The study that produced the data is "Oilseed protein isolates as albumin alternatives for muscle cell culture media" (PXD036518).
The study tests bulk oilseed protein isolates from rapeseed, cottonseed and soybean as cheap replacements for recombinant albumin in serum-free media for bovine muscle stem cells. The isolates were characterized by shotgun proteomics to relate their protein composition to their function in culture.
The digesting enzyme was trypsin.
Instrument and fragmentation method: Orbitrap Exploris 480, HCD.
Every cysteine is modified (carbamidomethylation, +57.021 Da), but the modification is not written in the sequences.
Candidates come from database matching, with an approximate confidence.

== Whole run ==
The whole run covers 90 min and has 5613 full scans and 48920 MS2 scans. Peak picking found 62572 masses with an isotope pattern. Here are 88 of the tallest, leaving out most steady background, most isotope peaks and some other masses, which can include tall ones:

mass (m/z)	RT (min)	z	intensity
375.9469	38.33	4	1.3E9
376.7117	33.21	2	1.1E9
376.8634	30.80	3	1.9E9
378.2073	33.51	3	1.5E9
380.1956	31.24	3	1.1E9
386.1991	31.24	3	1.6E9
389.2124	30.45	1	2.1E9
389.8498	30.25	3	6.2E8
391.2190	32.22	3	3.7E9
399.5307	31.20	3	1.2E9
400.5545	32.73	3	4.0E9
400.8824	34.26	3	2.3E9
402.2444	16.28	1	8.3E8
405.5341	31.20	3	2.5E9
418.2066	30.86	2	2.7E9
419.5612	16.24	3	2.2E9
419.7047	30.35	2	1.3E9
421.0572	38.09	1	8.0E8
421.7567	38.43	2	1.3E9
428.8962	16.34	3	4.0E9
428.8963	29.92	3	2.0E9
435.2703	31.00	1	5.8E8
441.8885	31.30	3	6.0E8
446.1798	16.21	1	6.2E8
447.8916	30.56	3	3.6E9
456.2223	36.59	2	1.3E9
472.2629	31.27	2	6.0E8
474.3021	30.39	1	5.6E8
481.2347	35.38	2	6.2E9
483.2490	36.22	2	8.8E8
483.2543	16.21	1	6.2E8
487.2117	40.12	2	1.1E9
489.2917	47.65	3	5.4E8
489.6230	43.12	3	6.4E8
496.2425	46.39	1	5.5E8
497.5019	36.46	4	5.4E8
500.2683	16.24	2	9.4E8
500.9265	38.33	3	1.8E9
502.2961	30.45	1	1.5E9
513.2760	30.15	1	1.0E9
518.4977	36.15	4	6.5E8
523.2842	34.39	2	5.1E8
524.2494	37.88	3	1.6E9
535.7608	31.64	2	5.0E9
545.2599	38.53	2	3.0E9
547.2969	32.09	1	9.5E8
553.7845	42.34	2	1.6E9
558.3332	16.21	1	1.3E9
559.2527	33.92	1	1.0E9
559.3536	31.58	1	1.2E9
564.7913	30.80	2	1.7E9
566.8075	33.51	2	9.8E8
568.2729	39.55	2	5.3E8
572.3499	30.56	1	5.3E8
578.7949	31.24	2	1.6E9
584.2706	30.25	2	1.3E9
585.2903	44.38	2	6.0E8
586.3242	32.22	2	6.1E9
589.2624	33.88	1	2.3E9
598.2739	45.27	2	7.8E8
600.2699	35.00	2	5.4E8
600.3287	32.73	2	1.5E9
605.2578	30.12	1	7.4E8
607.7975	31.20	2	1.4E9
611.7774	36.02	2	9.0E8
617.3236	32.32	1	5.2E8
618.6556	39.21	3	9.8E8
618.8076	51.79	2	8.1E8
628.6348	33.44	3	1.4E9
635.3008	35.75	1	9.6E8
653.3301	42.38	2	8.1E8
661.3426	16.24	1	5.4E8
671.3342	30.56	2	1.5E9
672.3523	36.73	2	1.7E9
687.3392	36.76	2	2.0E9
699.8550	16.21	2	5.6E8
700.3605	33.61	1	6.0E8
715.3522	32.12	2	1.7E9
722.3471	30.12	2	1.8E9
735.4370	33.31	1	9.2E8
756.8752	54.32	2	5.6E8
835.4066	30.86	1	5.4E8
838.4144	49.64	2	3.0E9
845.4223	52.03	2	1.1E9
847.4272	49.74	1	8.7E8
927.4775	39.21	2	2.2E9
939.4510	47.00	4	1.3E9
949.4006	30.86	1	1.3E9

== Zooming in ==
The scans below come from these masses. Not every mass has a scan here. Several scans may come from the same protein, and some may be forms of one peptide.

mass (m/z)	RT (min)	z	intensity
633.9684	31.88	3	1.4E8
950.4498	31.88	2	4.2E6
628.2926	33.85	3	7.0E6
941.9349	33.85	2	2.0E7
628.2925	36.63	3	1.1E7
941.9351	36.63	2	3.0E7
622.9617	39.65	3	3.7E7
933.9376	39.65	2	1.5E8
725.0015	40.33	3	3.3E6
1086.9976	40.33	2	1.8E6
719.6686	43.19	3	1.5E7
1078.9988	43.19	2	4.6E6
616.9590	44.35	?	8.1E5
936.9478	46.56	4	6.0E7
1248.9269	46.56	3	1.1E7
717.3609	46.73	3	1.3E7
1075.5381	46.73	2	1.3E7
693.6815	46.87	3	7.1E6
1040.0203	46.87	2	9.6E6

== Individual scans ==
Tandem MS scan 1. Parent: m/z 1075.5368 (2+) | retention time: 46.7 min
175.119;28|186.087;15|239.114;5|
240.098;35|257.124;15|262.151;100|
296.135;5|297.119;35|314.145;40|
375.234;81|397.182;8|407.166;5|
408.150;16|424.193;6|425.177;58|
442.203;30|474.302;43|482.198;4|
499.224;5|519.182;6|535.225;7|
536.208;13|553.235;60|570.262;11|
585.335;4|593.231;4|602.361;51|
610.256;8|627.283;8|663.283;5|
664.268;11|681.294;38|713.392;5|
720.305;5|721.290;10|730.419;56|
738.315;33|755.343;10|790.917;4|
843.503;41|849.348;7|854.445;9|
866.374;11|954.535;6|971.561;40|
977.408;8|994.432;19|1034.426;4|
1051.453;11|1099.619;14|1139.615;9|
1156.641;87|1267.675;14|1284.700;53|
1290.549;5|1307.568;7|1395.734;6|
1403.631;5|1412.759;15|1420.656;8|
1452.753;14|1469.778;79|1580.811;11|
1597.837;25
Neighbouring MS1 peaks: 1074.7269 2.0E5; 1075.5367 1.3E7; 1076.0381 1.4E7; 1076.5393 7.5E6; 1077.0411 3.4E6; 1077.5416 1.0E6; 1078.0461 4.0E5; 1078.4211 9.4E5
Ranking: {"(pyro)-QQGQQQGQQGQQLQQVISR": "99%"}
From: a variant or close relative of Napin (NAP1, P17333)
Peak labels: 175.119 [y1] | 262.151 [y2] | 375.234 [y3] | 474.302 [y4] | 602.361 [y5] | 730.419 [y6] | 843.503 [y7] | 971.561 [y8] | 1099.619 [y9] | 1156.641 [y10] | 1284.700 [y11] | 1412.759 [y12] | 1469.778 [y13] | 1597.837 [y14] | 240.098 [b2] | 297.119 [b3] | 425.177 [b4] | 553.235 [b5] | 681.294 [b6] | 738.315 [b7] | 866.374 [b8] | 994.432 [b9] | 1051.453 [b10] | 1307.568 [b12] | 1420.656 [b13] | 585.335 [y5-NH3] | 713.392 [y6-NH3] | 954.535 [y8-NH3] | 1139.615 [y10-NH3] | 1267.675 [y11-NH3] | 1395.734 [y12-NH3] | 1452.753 [y13-NH3] | 1580.811 [y14-NH3] | 854.445 [y15-H2O^2] | 407.166 [b4-H2O] | 408.150 [b4-NH3] | 535.225 [b5-H2O] | 536.208 [b5-NH3] | 663.283 [b6-H2O] | 664.268 [b6-NH3] | 720.305 [b7-H2O] | 721.290 [b7-NH3] | 849.348 [b8-NH3] | 977.408 [b9-NH3] | 1034.426 [b10-NH3] | 1290.549 [b12-NH3] | 1403.631 [b13-NH3] | 397.182 [a4] | 186.087 [int(QG)] | 257.124 [int(QQ)] | 314.145 [int(QGQ)] | 442.203 [int(QGQQ)]

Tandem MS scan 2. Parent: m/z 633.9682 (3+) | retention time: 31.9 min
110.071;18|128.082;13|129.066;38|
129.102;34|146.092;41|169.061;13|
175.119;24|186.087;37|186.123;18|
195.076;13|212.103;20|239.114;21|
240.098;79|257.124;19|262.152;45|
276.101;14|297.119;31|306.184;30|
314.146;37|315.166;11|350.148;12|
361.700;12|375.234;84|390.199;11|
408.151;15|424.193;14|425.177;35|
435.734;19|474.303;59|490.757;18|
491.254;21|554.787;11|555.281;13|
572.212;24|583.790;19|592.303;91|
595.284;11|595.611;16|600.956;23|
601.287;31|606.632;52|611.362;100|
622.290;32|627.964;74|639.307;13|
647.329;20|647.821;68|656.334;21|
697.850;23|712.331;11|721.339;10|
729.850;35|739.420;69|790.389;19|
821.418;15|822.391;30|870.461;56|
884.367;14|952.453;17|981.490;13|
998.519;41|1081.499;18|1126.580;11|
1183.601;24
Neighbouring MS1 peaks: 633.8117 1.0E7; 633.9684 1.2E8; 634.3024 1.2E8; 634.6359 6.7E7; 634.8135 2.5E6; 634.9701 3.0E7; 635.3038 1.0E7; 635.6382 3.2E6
Ranking: {"QQGQM(ox)QGQQMQHVISR": "99%"}
From: a variant or close relative of Napin (NAP1, P17333)
Peak labels: 175.119 [y1] | 262.152 [y2] | 375.234 [y3] | 474.303 [y4] | 611.362 [y5] | 306.184 [y5^2] | 739.420 [y6] | 870.461 [y7] | 435.734 [y7^2] | 998.519 [y8] | 1126.580 [y9] | 1183.601 [y10] | 592.303 [y10^2] | 656.334 [y11^2] | 729.850 [y12^2] | 822.391 [y14^2] | 257.124 [b2] | 314.146 [b3] | 361.700 [y6-NH3^2] | 981.490 [y8-NH3] | 490.757 [y8-H2O^2] | 491.254 [y8-NH3^2] | 554.787 [y9-H2O^2] | 555.281 [y9-NH3^2] | 583.790 [y10-NH3^2] | 647.329 [y11-H2O^2] | 647.821 [y11-NH3^2] | 697.850 [y12-CH4SO^2] | 721.339 [y12-NH3^2] | 790.389 [y14-CH4SO^2] | 239.114 [b2-H2O] | 240.098 [b2-NH3] | 297.119 [b3-NH3] | 424.193 [b4-H2O] | 425.177 [b4-NH3] | 572.212 [b5-NH3] | 884.367 [b8-H2O] | 627.964 [parent-H2O^3] | 186.087 [int(QG)] | 276.101 [int(QM(ox))] | 110.071 [H immonium]

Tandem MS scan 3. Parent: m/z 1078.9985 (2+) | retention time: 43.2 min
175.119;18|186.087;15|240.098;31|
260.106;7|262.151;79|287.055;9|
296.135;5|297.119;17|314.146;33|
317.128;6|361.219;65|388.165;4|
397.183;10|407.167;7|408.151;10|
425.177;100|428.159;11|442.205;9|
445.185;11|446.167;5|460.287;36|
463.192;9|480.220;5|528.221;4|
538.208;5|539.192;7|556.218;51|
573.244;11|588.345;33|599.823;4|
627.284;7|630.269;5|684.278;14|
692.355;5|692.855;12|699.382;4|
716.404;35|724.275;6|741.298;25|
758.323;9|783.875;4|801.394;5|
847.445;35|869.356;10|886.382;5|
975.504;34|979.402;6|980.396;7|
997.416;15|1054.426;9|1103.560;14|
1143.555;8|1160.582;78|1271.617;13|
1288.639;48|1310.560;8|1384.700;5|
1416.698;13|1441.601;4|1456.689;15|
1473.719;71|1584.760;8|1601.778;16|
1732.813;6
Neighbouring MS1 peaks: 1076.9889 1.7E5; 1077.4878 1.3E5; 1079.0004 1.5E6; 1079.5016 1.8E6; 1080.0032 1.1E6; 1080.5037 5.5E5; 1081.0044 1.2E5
Ranking: {"(pyro)-QQGQMQGQQGQQMQQVVSR": "99%"}
From: a variant or close relative of Napin (NAP1, P17333)
Peak labels: 175.119 [y1] | 262.151 [y2] | 361.219 [y3] | 460.287 [y4] | 588.345 [y5] | 716.404 [y6] | 847.445 [y7] | 975.504 [y8] | 1103.560 [y9] | 1160.582 [y10] | 1288.639 [y11] | 1416.698 [y12] | 1473.719 [y13] | 1601.778 [y14] | 801.394 [y14^2] | 1732.813 [y15] | 240.098 [b2] | 297.119 [b3] | 425.177 [b4] | 556.218 [b5] | 684.278 [b6] | 741.298 [b7] | 869.356 [b8] | 997.416 [b9] | 1054.426 [b10] | 1310.560 [b12] | 1441.601 [b13] | 699.382 [y6-NH3] | 1143.555 [y10-NH3] | 1271.617 [y11-NH3] | 1456.689 [y13-NH3] | 1584.760 [y14-NH3] | 407.167 [b4-H2O] | 408.151 [b4-NH3] | 538.208 [b5-H2O] | 539.192 [b5-NH3] | 724.275 [b7-NH3] | 979.402 [b9-H2O] | 980.396 [b9-NH3] | 397.183 [a4] | 528.221 [a5] | 186.087 [int(QG)] | 260.106 [int(QM)] | 314.146 [int(QGQ)] | 317.128 [int(GQM)] | 388.165 [int(QMQ)] | 442.205 [int(QGQQ)] | 445.185 [int(QGQM)]

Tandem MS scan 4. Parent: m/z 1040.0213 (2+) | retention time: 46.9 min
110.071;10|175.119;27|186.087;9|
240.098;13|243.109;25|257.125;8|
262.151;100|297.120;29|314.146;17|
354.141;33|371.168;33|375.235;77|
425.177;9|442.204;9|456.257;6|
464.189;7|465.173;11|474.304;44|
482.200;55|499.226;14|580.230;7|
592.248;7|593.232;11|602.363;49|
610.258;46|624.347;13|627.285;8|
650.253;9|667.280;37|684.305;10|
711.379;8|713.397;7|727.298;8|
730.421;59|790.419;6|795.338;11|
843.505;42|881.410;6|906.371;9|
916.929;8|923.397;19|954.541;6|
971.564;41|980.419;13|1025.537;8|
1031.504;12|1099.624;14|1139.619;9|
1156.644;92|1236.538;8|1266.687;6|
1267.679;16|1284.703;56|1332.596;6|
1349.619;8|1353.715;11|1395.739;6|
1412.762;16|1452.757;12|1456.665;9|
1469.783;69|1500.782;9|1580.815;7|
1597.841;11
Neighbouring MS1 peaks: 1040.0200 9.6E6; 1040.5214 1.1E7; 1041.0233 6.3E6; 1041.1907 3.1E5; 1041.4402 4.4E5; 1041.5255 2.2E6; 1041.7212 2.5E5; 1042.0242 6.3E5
Ranking: {"(pyro)-QQGGQQGQQGQQLQQVISR": "99%"}
From: a variant or close relative of Napin (NAP1, P17333)
Peak labels: 175.119 [y1] | 262.151 [y2] | 375.235 [y3] | 474.304 [y4] | 602.363 [y5] | 730.421 [y6] | 843.505 [y7] | 971.564 [y8] | 1099.624 [y9] | 1156.644 [y10] | 1284.703 [y11] | 1412.762 [y12] | 1469.783 [y13] | 1597.841 [y14] | 240.098 [b2] | 297.120 [b3] | 354.141 [b4] | 482.200 [b5] | 610.258 [b6] | 667.280 [b7] | 795.338 [b8] | 923.397 [b9] | 980.419 [b10] | 1236.538 [b12] | 1349.619 [b13] | 713.397 [y6-NH3] | 954.541 [y8-NH3] | 1139.619 [y10-NH3] | 1266.687 [y11-H2O] | 1267.679 [y11-NH3] | 1395.739 [y12-NH3] | 1452.757 [y13-NH3] | 1580.815 [y14-NH3] | 790.419 [y14-H2O^2] | 464.189 [b5-H2O] | 465.173 [b5-NH3] | 592.248 [b6-H2O] | 593.232 [b6-NH3] | 650.253 [b7-NH3] | 906.371 [b9-NH3] | 1332.596 [b13-NH3] | 1031.504 [parent-NH3^2] | 186.087 [int(QG)] | 243.109 [int(QGG)] | 257.125 [int(QQ)] | 314.146 [int(GQQ)] | 371.168 [int(QGGQ)] | 442.204 [int(QQGQ)]

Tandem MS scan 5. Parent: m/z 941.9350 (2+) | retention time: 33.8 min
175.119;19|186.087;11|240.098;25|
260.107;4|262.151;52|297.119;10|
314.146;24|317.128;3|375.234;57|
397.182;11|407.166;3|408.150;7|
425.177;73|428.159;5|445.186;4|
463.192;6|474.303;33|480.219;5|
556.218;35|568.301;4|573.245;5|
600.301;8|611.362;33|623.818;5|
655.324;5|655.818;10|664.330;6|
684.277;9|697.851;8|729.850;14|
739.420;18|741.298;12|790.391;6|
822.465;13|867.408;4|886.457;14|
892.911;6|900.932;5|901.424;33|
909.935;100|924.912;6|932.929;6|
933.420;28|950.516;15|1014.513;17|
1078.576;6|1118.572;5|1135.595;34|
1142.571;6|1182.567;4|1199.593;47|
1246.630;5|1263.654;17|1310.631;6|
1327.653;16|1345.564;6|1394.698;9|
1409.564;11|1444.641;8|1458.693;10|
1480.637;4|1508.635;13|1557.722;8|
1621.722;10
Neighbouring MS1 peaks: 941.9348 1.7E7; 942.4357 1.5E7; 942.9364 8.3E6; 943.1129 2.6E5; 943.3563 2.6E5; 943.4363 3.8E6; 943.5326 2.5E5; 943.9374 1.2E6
Against scan 2, this peptide measures about 17.03 Da lighter. Shared peaks include scan 2's y1, y2, y3, y4, y5, y6 and y12^2. Moved by the same mass: that scan's b2 to 240.098, b3 to 297.119.
Ranking: {"(pyro)-QQGQMQGQQM(ox)QHVISR": "99%"}
From: a variant or close relative of Napin (NAP1, P17333)
Peak labels: 175.119 [y1] | 262.151 [y2] | 375.234 [y3] | 474.303 [y4] | 611.362 [y5] | 739.420 [y6] | 886.457 [y7] | 1014.513 [y8] | 1142.571 [y9] | 1199.593 [y10] | 600.301 [y10^2] | 1327.653 [y11] | 664.330 [y11^2] | 1458.693 [y12] | 729.850 [y12^2] | 240.098 [b2] | 297.119 [b3] | 425.177 [b4] | 556.218 [b5] | 684.277 [b6] | 741.298 [b7] | 1409.564 [b12] | 1508.635 [b13] | 1621.722 [b14] | 950.516 [y8-CH4SO] | 1078.576 [y9-CH4SO] | 1135.595 [y10-CH4SO] | 1182.567 [y10-NH3] | 568.301 [y10-CH4SO^2] | 1263.654 [y11-CH4SO] | 1310.631 [y11-NH3] | 655.324 [y11-H2O^2] | 655.818 [y11-NH3^2] | 1394.698 [y12-CH4SO] | 697.851 [y12-CH4SO^2] | 407.166 [b4-H2O] | 408.150 [b4-NH3] | 1345.564 [b12-CH4SO] | 1444.641 [b13-CH4SO] | 1557.722 [b14-CH4SO] | 397.182 [a4] | 1480.637 [a13] | 909.935 [parent-CH4SO^2] | 932.929 [parent-H2O^2] | 933.420 [parent-NH3^2] | 186.087 [int(QG)] | 260.107 [int(QM)] | 314.146 [int(QGQ)] | 317.128 [int(GQM)] | 445.186 [int(QGQM)]

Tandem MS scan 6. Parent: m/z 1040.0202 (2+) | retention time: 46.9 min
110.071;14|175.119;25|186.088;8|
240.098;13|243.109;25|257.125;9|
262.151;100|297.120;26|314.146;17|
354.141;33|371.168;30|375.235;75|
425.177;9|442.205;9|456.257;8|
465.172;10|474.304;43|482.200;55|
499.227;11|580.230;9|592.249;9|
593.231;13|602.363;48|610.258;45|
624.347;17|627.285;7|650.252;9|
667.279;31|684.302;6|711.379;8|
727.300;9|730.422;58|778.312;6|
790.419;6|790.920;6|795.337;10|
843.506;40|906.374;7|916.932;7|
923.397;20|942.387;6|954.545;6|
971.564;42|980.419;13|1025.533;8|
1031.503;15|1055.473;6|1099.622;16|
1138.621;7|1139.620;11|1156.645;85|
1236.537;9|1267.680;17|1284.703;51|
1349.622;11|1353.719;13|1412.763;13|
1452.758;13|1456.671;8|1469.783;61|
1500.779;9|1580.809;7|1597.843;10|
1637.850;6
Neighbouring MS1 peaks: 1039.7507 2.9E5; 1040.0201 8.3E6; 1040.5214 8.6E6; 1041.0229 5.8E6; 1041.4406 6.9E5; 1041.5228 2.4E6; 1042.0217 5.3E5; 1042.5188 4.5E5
The same precursor as scan 4 and at about the same time. Recurring here: scan 4's y7, y8, y9, y10, y11, y12, y13 and y14.
Ranking: {"(pyro)-QQGGQQGQQGQQLQQVISR": "99%"}
From: a variant or close relative of Napin (NAP1, P17333)
Peak labels: 175.119 [y1] | 262.151 [y2] | 375.235 [y3] | 474.304 [y4] | 602.363 [y5] | 730.422 [y6] | 843.506 [y7] | 971.564 [y8] | 1099.622 [y9] | 1156.645 [y10] | 1284.703 [y11] | 1412.763 [y12] | 1469.783 [y13] | 1597.843 [y14] | 240.098 [b2] | 297.120 [b3] | 354.141 [b4] | 482.200 [b5] | 610.258 [b6] | 667.279 [b7] | 795.337 [b8] | 923.397 [b9] | 980.419 [b10] | 1236.537 [b12] | 1349.622 [b13] | 954.545 [y8-NH3] | 1139.620 [y10-NH3] | 1267.680 [y11-NH3] | 1452.758 [y13-NH3] | 1580.809 [y14-NH3] | 790.419 [y14-H2O^2] | 465.172 [b5-NH3] | 592.249 [b6-H2O] | 593.231 [b6-NH3] | 650.252 [b7-NH3] | 778.312 [b8-NH3] | 906.374 [b9-NH3] | 1031.503 [parent-NH3^2] | 186.088 [int(QG)] | 243.109 [int(QGG)] | 257.125 [int(QQ)] | 314.146 [int(GQQ)] | 371.168 [int(QGGQ)] | 442.205 [int(QQGQ)] | 790.920 [y14-H2O^2 iso1]

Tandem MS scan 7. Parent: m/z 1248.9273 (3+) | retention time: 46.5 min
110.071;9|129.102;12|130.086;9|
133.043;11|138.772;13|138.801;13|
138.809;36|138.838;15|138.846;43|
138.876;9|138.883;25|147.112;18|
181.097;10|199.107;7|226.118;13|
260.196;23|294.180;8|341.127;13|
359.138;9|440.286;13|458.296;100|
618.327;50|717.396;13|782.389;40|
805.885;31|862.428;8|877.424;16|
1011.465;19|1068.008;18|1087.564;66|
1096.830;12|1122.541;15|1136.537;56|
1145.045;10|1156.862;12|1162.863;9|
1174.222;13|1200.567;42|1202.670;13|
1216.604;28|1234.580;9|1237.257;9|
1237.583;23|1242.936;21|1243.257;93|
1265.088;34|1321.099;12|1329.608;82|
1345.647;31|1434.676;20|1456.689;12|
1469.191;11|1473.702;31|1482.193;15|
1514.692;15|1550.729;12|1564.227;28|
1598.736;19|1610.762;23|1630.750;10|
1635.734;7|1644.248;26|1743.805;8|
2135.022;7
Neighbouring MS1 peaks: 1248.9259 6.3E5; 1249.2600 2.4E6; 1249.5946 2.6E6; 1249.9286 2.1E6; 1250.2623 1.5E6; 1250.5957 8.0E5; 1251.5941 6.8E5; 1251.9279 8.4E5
Ranking: {"SQGPQQRPPLLQQCCNELHQEEPLCVCPTLK": "90%"}
From: a variant or close relative of Napin (NAP1, P17333)
Peak labels: 147.112 [y1] | 260.196 [y2] | 458.296 [y4] | 618.327 [y5] | 717.396 [y6] | 877.424 [y7] | 1087.564 [y9] | 1216.604 [y10] | 1345.647 [y11] | 1473.702 [y12] | 1610.762 [y13] | 805.885 [y13^2] | 862.428 [y14^2] | 1482.193 [y24^2] | 782.389 [b7] | 1202.670 [b11] | 1011.465 [b17^2] | 2135.022 [b18] | 1068.008 [b18^2] | 1136.537 [b19^2] | 1200.567 [b20^2] | 1265.088 [b21^2] | 1329.608 [b22^2] | 1434.676 [b24^2] | 1514.692 [b25^2] | 1564.227 [b26^2] | 1644.248 [b27^2] | 129.102 [y1-H2O] | 130.086 [y1-NH3] | 440.286 [y4-H2O] | 1456.689 [y12-NH3] | 1321.099 [b22-NH3^2] | 1635.734 [b27-NH3^2] | 1243.257 [parent-NH3^3] | 181.097 [int(PT-H2O)] | 199.107 [int(PT)] | 226.118 [int(PQ)] | 341.127 [int(CPT-H2O)] | 359.138 [int(CPT)] | 110.071 [H immonium] | 133.043 [C(cam) immonium]

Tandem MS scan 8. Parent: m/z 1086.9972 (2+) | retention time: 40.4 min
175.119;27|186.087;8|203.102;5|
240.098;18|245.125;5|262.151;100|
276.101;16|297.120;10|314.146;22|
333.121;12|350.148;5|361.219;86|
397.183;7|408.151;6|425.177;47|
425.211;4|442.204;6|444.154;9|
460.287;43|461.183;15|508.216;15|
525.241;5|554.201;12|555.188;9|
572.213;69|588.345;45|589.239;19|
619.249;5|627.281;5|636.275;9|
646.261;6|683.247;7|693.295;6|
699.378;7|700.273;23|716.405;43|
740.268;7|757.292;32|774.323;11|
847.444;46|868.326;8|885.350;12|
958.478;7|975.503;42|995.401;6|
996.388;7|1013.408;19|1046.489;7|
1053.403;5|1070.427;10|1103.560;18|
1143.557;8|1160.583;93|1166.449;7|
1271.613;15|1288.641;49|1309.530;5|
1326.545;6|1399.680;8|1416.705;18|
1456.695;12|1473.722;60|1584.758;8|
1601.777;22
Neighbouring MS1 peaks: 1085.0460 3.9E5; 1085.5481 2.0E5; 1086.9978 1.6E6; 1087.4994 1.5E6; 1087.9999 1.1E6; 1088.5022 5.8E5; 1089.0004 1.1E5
Against scan 3, the neutral mass is about 16.00 Da heavier. The peaks in common include that scan's y7, y8, y9, y10, y11, y12, y13 and y14. Shifted by that mass: scan 3's b5 to 572.213, b6 to 700.273, b7 to 757.292, b8 to 885.350, b9 to 1013.408.
Ranking: {"(pyro)-QQGQM(ox)QGQQGQQMQQVVSR": "99%"}
From: a variant or close relative of Napin (NAP1, P17333)
Peak labels: 175.119 [y1] | 262.151 [y2] | 361.219 [y3] | 460.287 [y4] | 588.345 [y5] | 716.405 [y6] | 847.444 [y7] | 975.503 [y8] | 1103.560 [y9] | 1160.583 [y10] | 1288.641 [y11] | 1416.705 [y12] | 1473.722 [y13] | 1601.777 [y14] | 240.098 [b2] | 297.120 [b3] | 425.177 [b4] | 572.213 [b5] | 700.273 [b6] | 757.292 [b7] | 885.350 [b8] | 1013.408 [b9] | 1070.427 [b10] | 1326.545 [b12] | 245.125 [y2-NH3] | 699.378 [y6-NH3] | 958.478 [y8-NH3] | 1143.557 [y10-NH3] | 1271.613 [y11-NH3] | 1399.680 [y12-NH3] | 1456.695 [y13-NH3] | 1584.758 [y14-NH3] | 408.151 [b4-NH3] | 508.216 [b5-CH4SO] | 554.201 [b5-H2O] | 555.188 [b5-NH3] | 636.275 [b6-CH4SO] | 683.247 [b6-NH3] | 693.295 [b7-CH4SO] | 740.268 [b7-NH3] | 868.326 [b8-NH3] | 995.401 [b9-H2O] | 996.388 [b9-NH3] | 1053.403 [b10-NH3] | 1309.530 [b12-NH3] | 397.183 [a4] | 186.087 [int(QG)] | 276.101 [int(QM(ox))] | 314.146 [int(QGQ)] | 333.121 [int(GQM(ox))] | 442.204 [int(QGQQ)] | 461.183 [int(QGQM(ox))]

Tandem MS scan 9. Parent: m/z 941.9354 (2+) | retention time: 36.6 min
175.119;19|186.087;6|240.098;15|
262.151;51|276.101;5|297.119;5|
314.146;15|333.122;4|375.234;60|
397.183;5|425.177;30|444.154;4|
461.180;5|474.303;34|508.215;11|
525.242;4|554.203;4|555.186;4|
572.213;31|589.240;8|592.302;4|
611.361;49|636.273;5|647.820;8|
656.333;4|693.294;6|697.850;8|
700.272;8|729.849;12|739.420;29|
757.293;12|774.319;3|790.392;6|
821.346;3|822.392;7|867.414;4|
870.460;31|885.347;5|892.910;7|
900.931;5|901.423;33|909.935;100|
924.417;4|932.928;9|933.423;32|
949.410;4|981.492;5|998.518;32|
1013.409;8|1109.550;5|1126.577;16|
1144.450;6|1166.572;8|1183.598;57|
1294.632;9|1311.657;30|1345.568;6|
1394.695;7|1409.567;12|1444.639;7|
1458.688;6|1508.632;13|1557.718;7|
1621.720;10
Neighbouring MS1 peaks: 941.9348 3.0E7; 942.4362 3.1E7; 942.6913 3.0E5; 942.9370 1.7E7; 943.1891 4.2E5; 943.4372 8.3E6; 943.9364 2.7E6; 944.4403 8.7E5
The same precursor as scan 5, but 3 min later. A modification may sit on another residue here, which would move the fragments between the two sites. Shared peaks include that scan's y1, y2, y3, y4, y5, y6, y12 and y12^2.
Ranking: {"(pyro)-QQGQM(ox)QGQQMQHVISR": "99%"}
From: a variant or close relative of Napin (NAP1, P17333)
Peak labels: 175.119 [y1] | 262.151 [y2] | 375.234 [y3] | 474.303 [y4] | 611.361 [y5] | 739.420 [y6] | 870.460 [y7] | 998.518 [y8] | 1126.577 [y9] | 1183.598 [y10] | 592.302 [y10^2] | 1311.657 [y11] | 656.333 [y11^2] | 1458.688 [y12] | 729.849 [y12^2] | 822.392 [y14^2] | 240.098 [b2] | 297.119 [b3] | 425.177 [b4] | 572.213 [b5] | 700.272 [b6] | 757.293 [b7] | 885.347 [b8] | 1013.409 [b9] | 1144.450 [b10] | 1409.567 [b12] | 1508.632 [b13] | 1621.720 [b14] | 981.492 [y8-NH3] | 1109.550 [y9-NH3] | 1166.572 [y10-NH3] | 1294.632 [y11-NH3] | 647.820 [y11-NH3^2] | 1394.695 [y12-CH4SO] | 697.850 [y12-CH4SO^2] | 790.392 [y14-CH4SO^2] | 508.215 [b5-CH4SO] | 554.203 [b5-H2O] | 555.186 [b5-NH3] | 636.273 [b6-CH4SO] | 693.294 [b7-CH4SO] | 949.410 [b9-CH4SO] | 1345.568 [b12-CH4SO] | 1444.639 [b13-CH4SO] | 1557.718 [b14-CH4SO] | 397.183 [a4] | 909.935 [parent-CH4SO^2] | 932.928 [parent-H2O^2] | 933.423 [parent-NH3^2] | 186.087 [int(QG)] | 276.101 [int(QM(ox))] | 314.146 [int(QGQ)] | 333.122 [int(GQM(ox))] | 461.180 [int(QGQM(ox))]

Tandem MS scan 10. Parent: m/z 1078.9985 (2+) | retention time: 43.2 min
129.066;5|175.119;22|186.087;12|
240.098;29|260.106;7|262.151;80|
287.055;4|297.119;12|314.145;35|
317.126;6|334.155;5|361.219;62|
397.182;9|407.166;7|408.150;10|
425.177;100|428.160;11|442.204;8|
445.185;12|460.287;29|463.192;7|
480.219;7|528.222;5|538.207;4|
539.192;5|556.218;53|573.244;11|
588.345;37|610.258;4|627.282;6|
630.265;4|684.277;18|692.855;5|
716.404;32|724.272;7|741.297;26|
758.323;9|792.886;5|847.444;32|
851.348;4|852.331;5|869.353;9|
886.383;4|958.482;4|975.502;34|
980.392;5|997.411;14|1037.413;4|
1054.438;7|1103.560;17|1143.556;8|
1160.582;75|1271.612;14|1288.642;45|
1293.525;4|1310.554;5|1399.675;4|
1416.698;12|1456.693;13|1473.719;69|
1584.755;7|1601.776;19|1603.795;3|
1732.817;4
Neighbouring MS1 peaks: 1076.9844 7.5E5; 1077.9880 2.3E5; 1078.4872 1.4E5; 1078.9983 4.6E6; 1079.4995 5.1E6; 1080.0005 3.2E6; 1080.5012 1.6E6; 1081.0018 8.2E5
The same precursor as scan 3 and at about the same time. Shared peaks include that scan's y8, y9, y10, y11, y12, y13, y14 and y15.
Ranking: {"(pyro)-QQGQMQGQQGQQMQQVVSR": "99%"}
From: a variant or close relative of Napin (NAP1, P17333)
Peak labels: 175.119 [y1] | 262.151 [y2] | 361.219 [y3] | 460.287 [y4] | 588.345 [y5] | 716.404 [y6] | 847.444 [y7] | 975.502 [y8] | 1103.560 [y9] | 1160.582 [y10] | 1288.642 [y11] | 1416.698 [y12] | 1473.719 [y13] | 1601.776 [y14] | 1732.817 [y15] | 240.098 [b2] | 297.119 [b3] | 425.177 [b4] | 556.218 [b5] | 684.277 [b6] | 741.297 [b7] | 869.353 [b8] | 997.411 [b9] | 1054.438 [b10] | 1310.554 [b12] | 958.482 [y8-NH3] | 1143.556 [y10-NH3] | 1271.612 [y11-NH3] | 1399.675 [y12-NH3] | 1456.693 [y13-NH3] | 1584.755 [y14-NH3] | 792.886 [y14-NH3^2] | 407.166 [b4-H2O] | 408.150 [b4-NH3] | 538.207 [b5-H2O] | 539.192 [b5-NH3] | 724.272 [b7-NH3] | 851.348 [b8-H2O] | 852.331 [b8-NH3] | 980.392 [b9-NH3] | 1037.413 [b10-NH3] | 1293.525 [b12-NH3] | 397.182 [a4] | 528.222 [a5] | 186.087 [int(QG)] | 260.106 [int(QM)] | 314.145 [int(QGQ)] | 317.126 [int(GQM)] | 442.204 [int(QGQQ)] | 445.185 [int(QGQM)]

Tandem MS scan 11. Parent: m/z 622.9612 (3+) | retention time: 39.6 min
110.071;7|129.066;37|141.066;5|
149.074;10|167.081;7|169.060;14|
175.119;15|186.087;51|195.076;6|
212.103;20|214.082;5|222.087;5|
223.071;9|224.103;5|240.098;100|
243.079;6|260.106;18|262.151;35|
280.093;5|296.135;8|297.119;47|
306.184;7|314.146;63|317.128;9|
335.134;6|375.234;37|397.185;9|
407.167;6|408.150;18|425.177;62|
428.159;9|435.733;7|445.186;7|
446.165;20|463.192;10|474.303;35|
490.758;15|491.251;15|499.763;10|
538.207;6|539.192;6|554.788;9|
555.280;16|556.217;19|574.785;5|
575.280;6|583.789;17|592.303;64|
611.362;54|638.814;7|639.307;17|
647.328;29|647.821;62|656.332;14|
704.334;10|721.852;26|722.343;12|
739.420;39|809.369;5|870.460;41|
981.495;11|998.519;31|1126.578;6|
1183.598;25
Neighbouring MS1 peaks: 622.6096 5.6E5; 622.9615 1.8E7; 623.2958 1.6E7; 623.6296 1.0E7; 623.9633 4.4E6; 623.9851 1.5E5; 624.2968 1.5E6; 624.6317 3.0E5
Relative to scan 5, the neutral mass is about 15.99 Da lighter. The peaks in common include scan 5's b4, b5, y1, y2, y3, y4, y5 and y6. Moved by the same mass, divided by the ion's charge: that scan's y7 to 870.460, y8 to 998.519, y9 to 1126.578, y10 to 1183.598, y10^2 to 592.303.
Ranking: {"(pyro)-QQGQMQGQQMQHVISR": "99%"}
From: a variant or close relative of Napin (NAP1, P17333)
Peak labels: 175.119 [y1] | 262.151 [y2] | 375.234 [y3] | 474.303 [y4] | 611.362 [y5] | 306.184 [y5^2] | 739.420 [y6] | 870.460 [y7] | 435.733 [y7^2] | 998.519 [y8] | 499.763 [y8^2] | 1126.578 [y9] | 1183.598 [y10] | 592.303 [y10^2] | 656.332 [y11^2] | 721.852 [y12^2] | 240.098 [b2] | 297.119 [b3] | 425.177 [b4] | 556.217 [b5] | 981.495 [y8-NH3] | 490.758 [y8-H2O^2] | 491.251 [y8-NH3^2] | 554.788 [y9-H2O^2] | 555.280 [y9-NH3^2] | 583.789 [y10-NH3^2] | 647.328 [y11-H2O^2] | 647.821 [y11-NH3^2] | 222.087 [b2-H2O] | 223.071 [b2-NH3] | 280.093 [b3-NH3] | 407.167 [b4-H2O] | 408.150 [b4-NH3] | 538.207 [b5-H2O] | 539.192 [b5-NH3] | 212.103 [a2] | 397.185 [a4] | 186.087 [int(QG)] | 260.106 [int(QM)] | 314.146 [int(QGQ)] | 317.128 [int(GQM)] | 445.186 [int(QGQM)] | 110.071 [H immonium]

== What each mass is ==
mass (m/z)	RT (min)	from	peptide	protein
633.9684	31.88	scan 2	QQGQM(ox)QGQQMQHVISR	a variant or close relative of NAP1
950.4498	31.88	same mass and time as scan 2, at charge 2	QQGQM(ox)QGQQMQHVISR	a variant or close relative of NAP1
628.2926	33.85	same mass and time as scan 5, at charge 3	(pyro)-QQGQMQGQQM(ox)QHVISR	a variant or close relative of NAP1
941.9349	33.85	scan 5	(pyro)-QQGQMQGQQM(ox)QHVISR	a variant or close relative of NAP1
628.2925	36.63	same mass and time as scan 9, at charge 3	(pyro)-QQGQM(ox)QGQQMQHVISR	a variant or close relative of NAP1
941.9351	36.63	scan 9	(pyro)-QQGQM(ox)QGQQMQHVISR	a variant or close relative of NAP1
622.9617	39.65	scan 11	(pyro)-QQGQMQGQQMQHVISR	a variant or close relative of NAP1
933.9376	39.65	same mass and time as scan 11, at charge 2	(pyro)-QQGQMQGQQMQHVISR	a variant or close relative of NAP1
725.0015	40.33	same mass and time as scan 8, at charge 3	(pyro)-QQGQM(ox)QGQQGQQMQQVVSR	a variant or close relative of NAP1
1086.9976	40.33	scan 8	(pyro)-QQGQM(ox)QGQQGQQMQQVVSR	a variant or close relative of NAP1
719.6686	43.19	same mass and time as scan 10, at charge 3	(pyro)-QQGQMQGQQGQQMQQVVSR	a variant or close relative of NAP1
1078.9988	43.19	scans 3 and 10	(pyro)-QQGQMQGQQGQQMQQVVSR	a variant or close relative of NAP1
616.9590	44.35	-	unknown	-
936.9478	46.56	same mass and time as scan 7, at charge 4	SQGPQQRPPLLQQCCNELHQEEPLCVCPTLK	a variant or close relative of NAP1
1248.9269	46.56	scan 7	SQGPQQRPPLLQQCCNELHQEEPLCVCPTLK	a variant or close relative of NAP1
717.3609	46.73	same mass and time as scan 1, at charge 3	(pyro)-QQGQQQGQQGQQLQQVISR	a variant or close relative of NAP1
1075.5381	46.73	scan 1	(pyro)-QQGQQQGQQGQQLQQVISR	a variant or close relative of NAP1
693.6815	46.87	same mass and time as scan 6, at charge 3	(pyro)-QQGGQQGQQGQQLQQVISR	a variant or close relative of NAP1
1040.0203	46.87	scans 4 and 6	(pyro)-QQGGQQGQQGQQLQQVISR	a variant or close relative of NAP1

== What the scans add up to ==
- Scans 1, 2, 3, 4, 5, 6, 7, 8, 9, 10 and 11: 5 peptides of Napin (NAP1, P17333) or of its close relatives.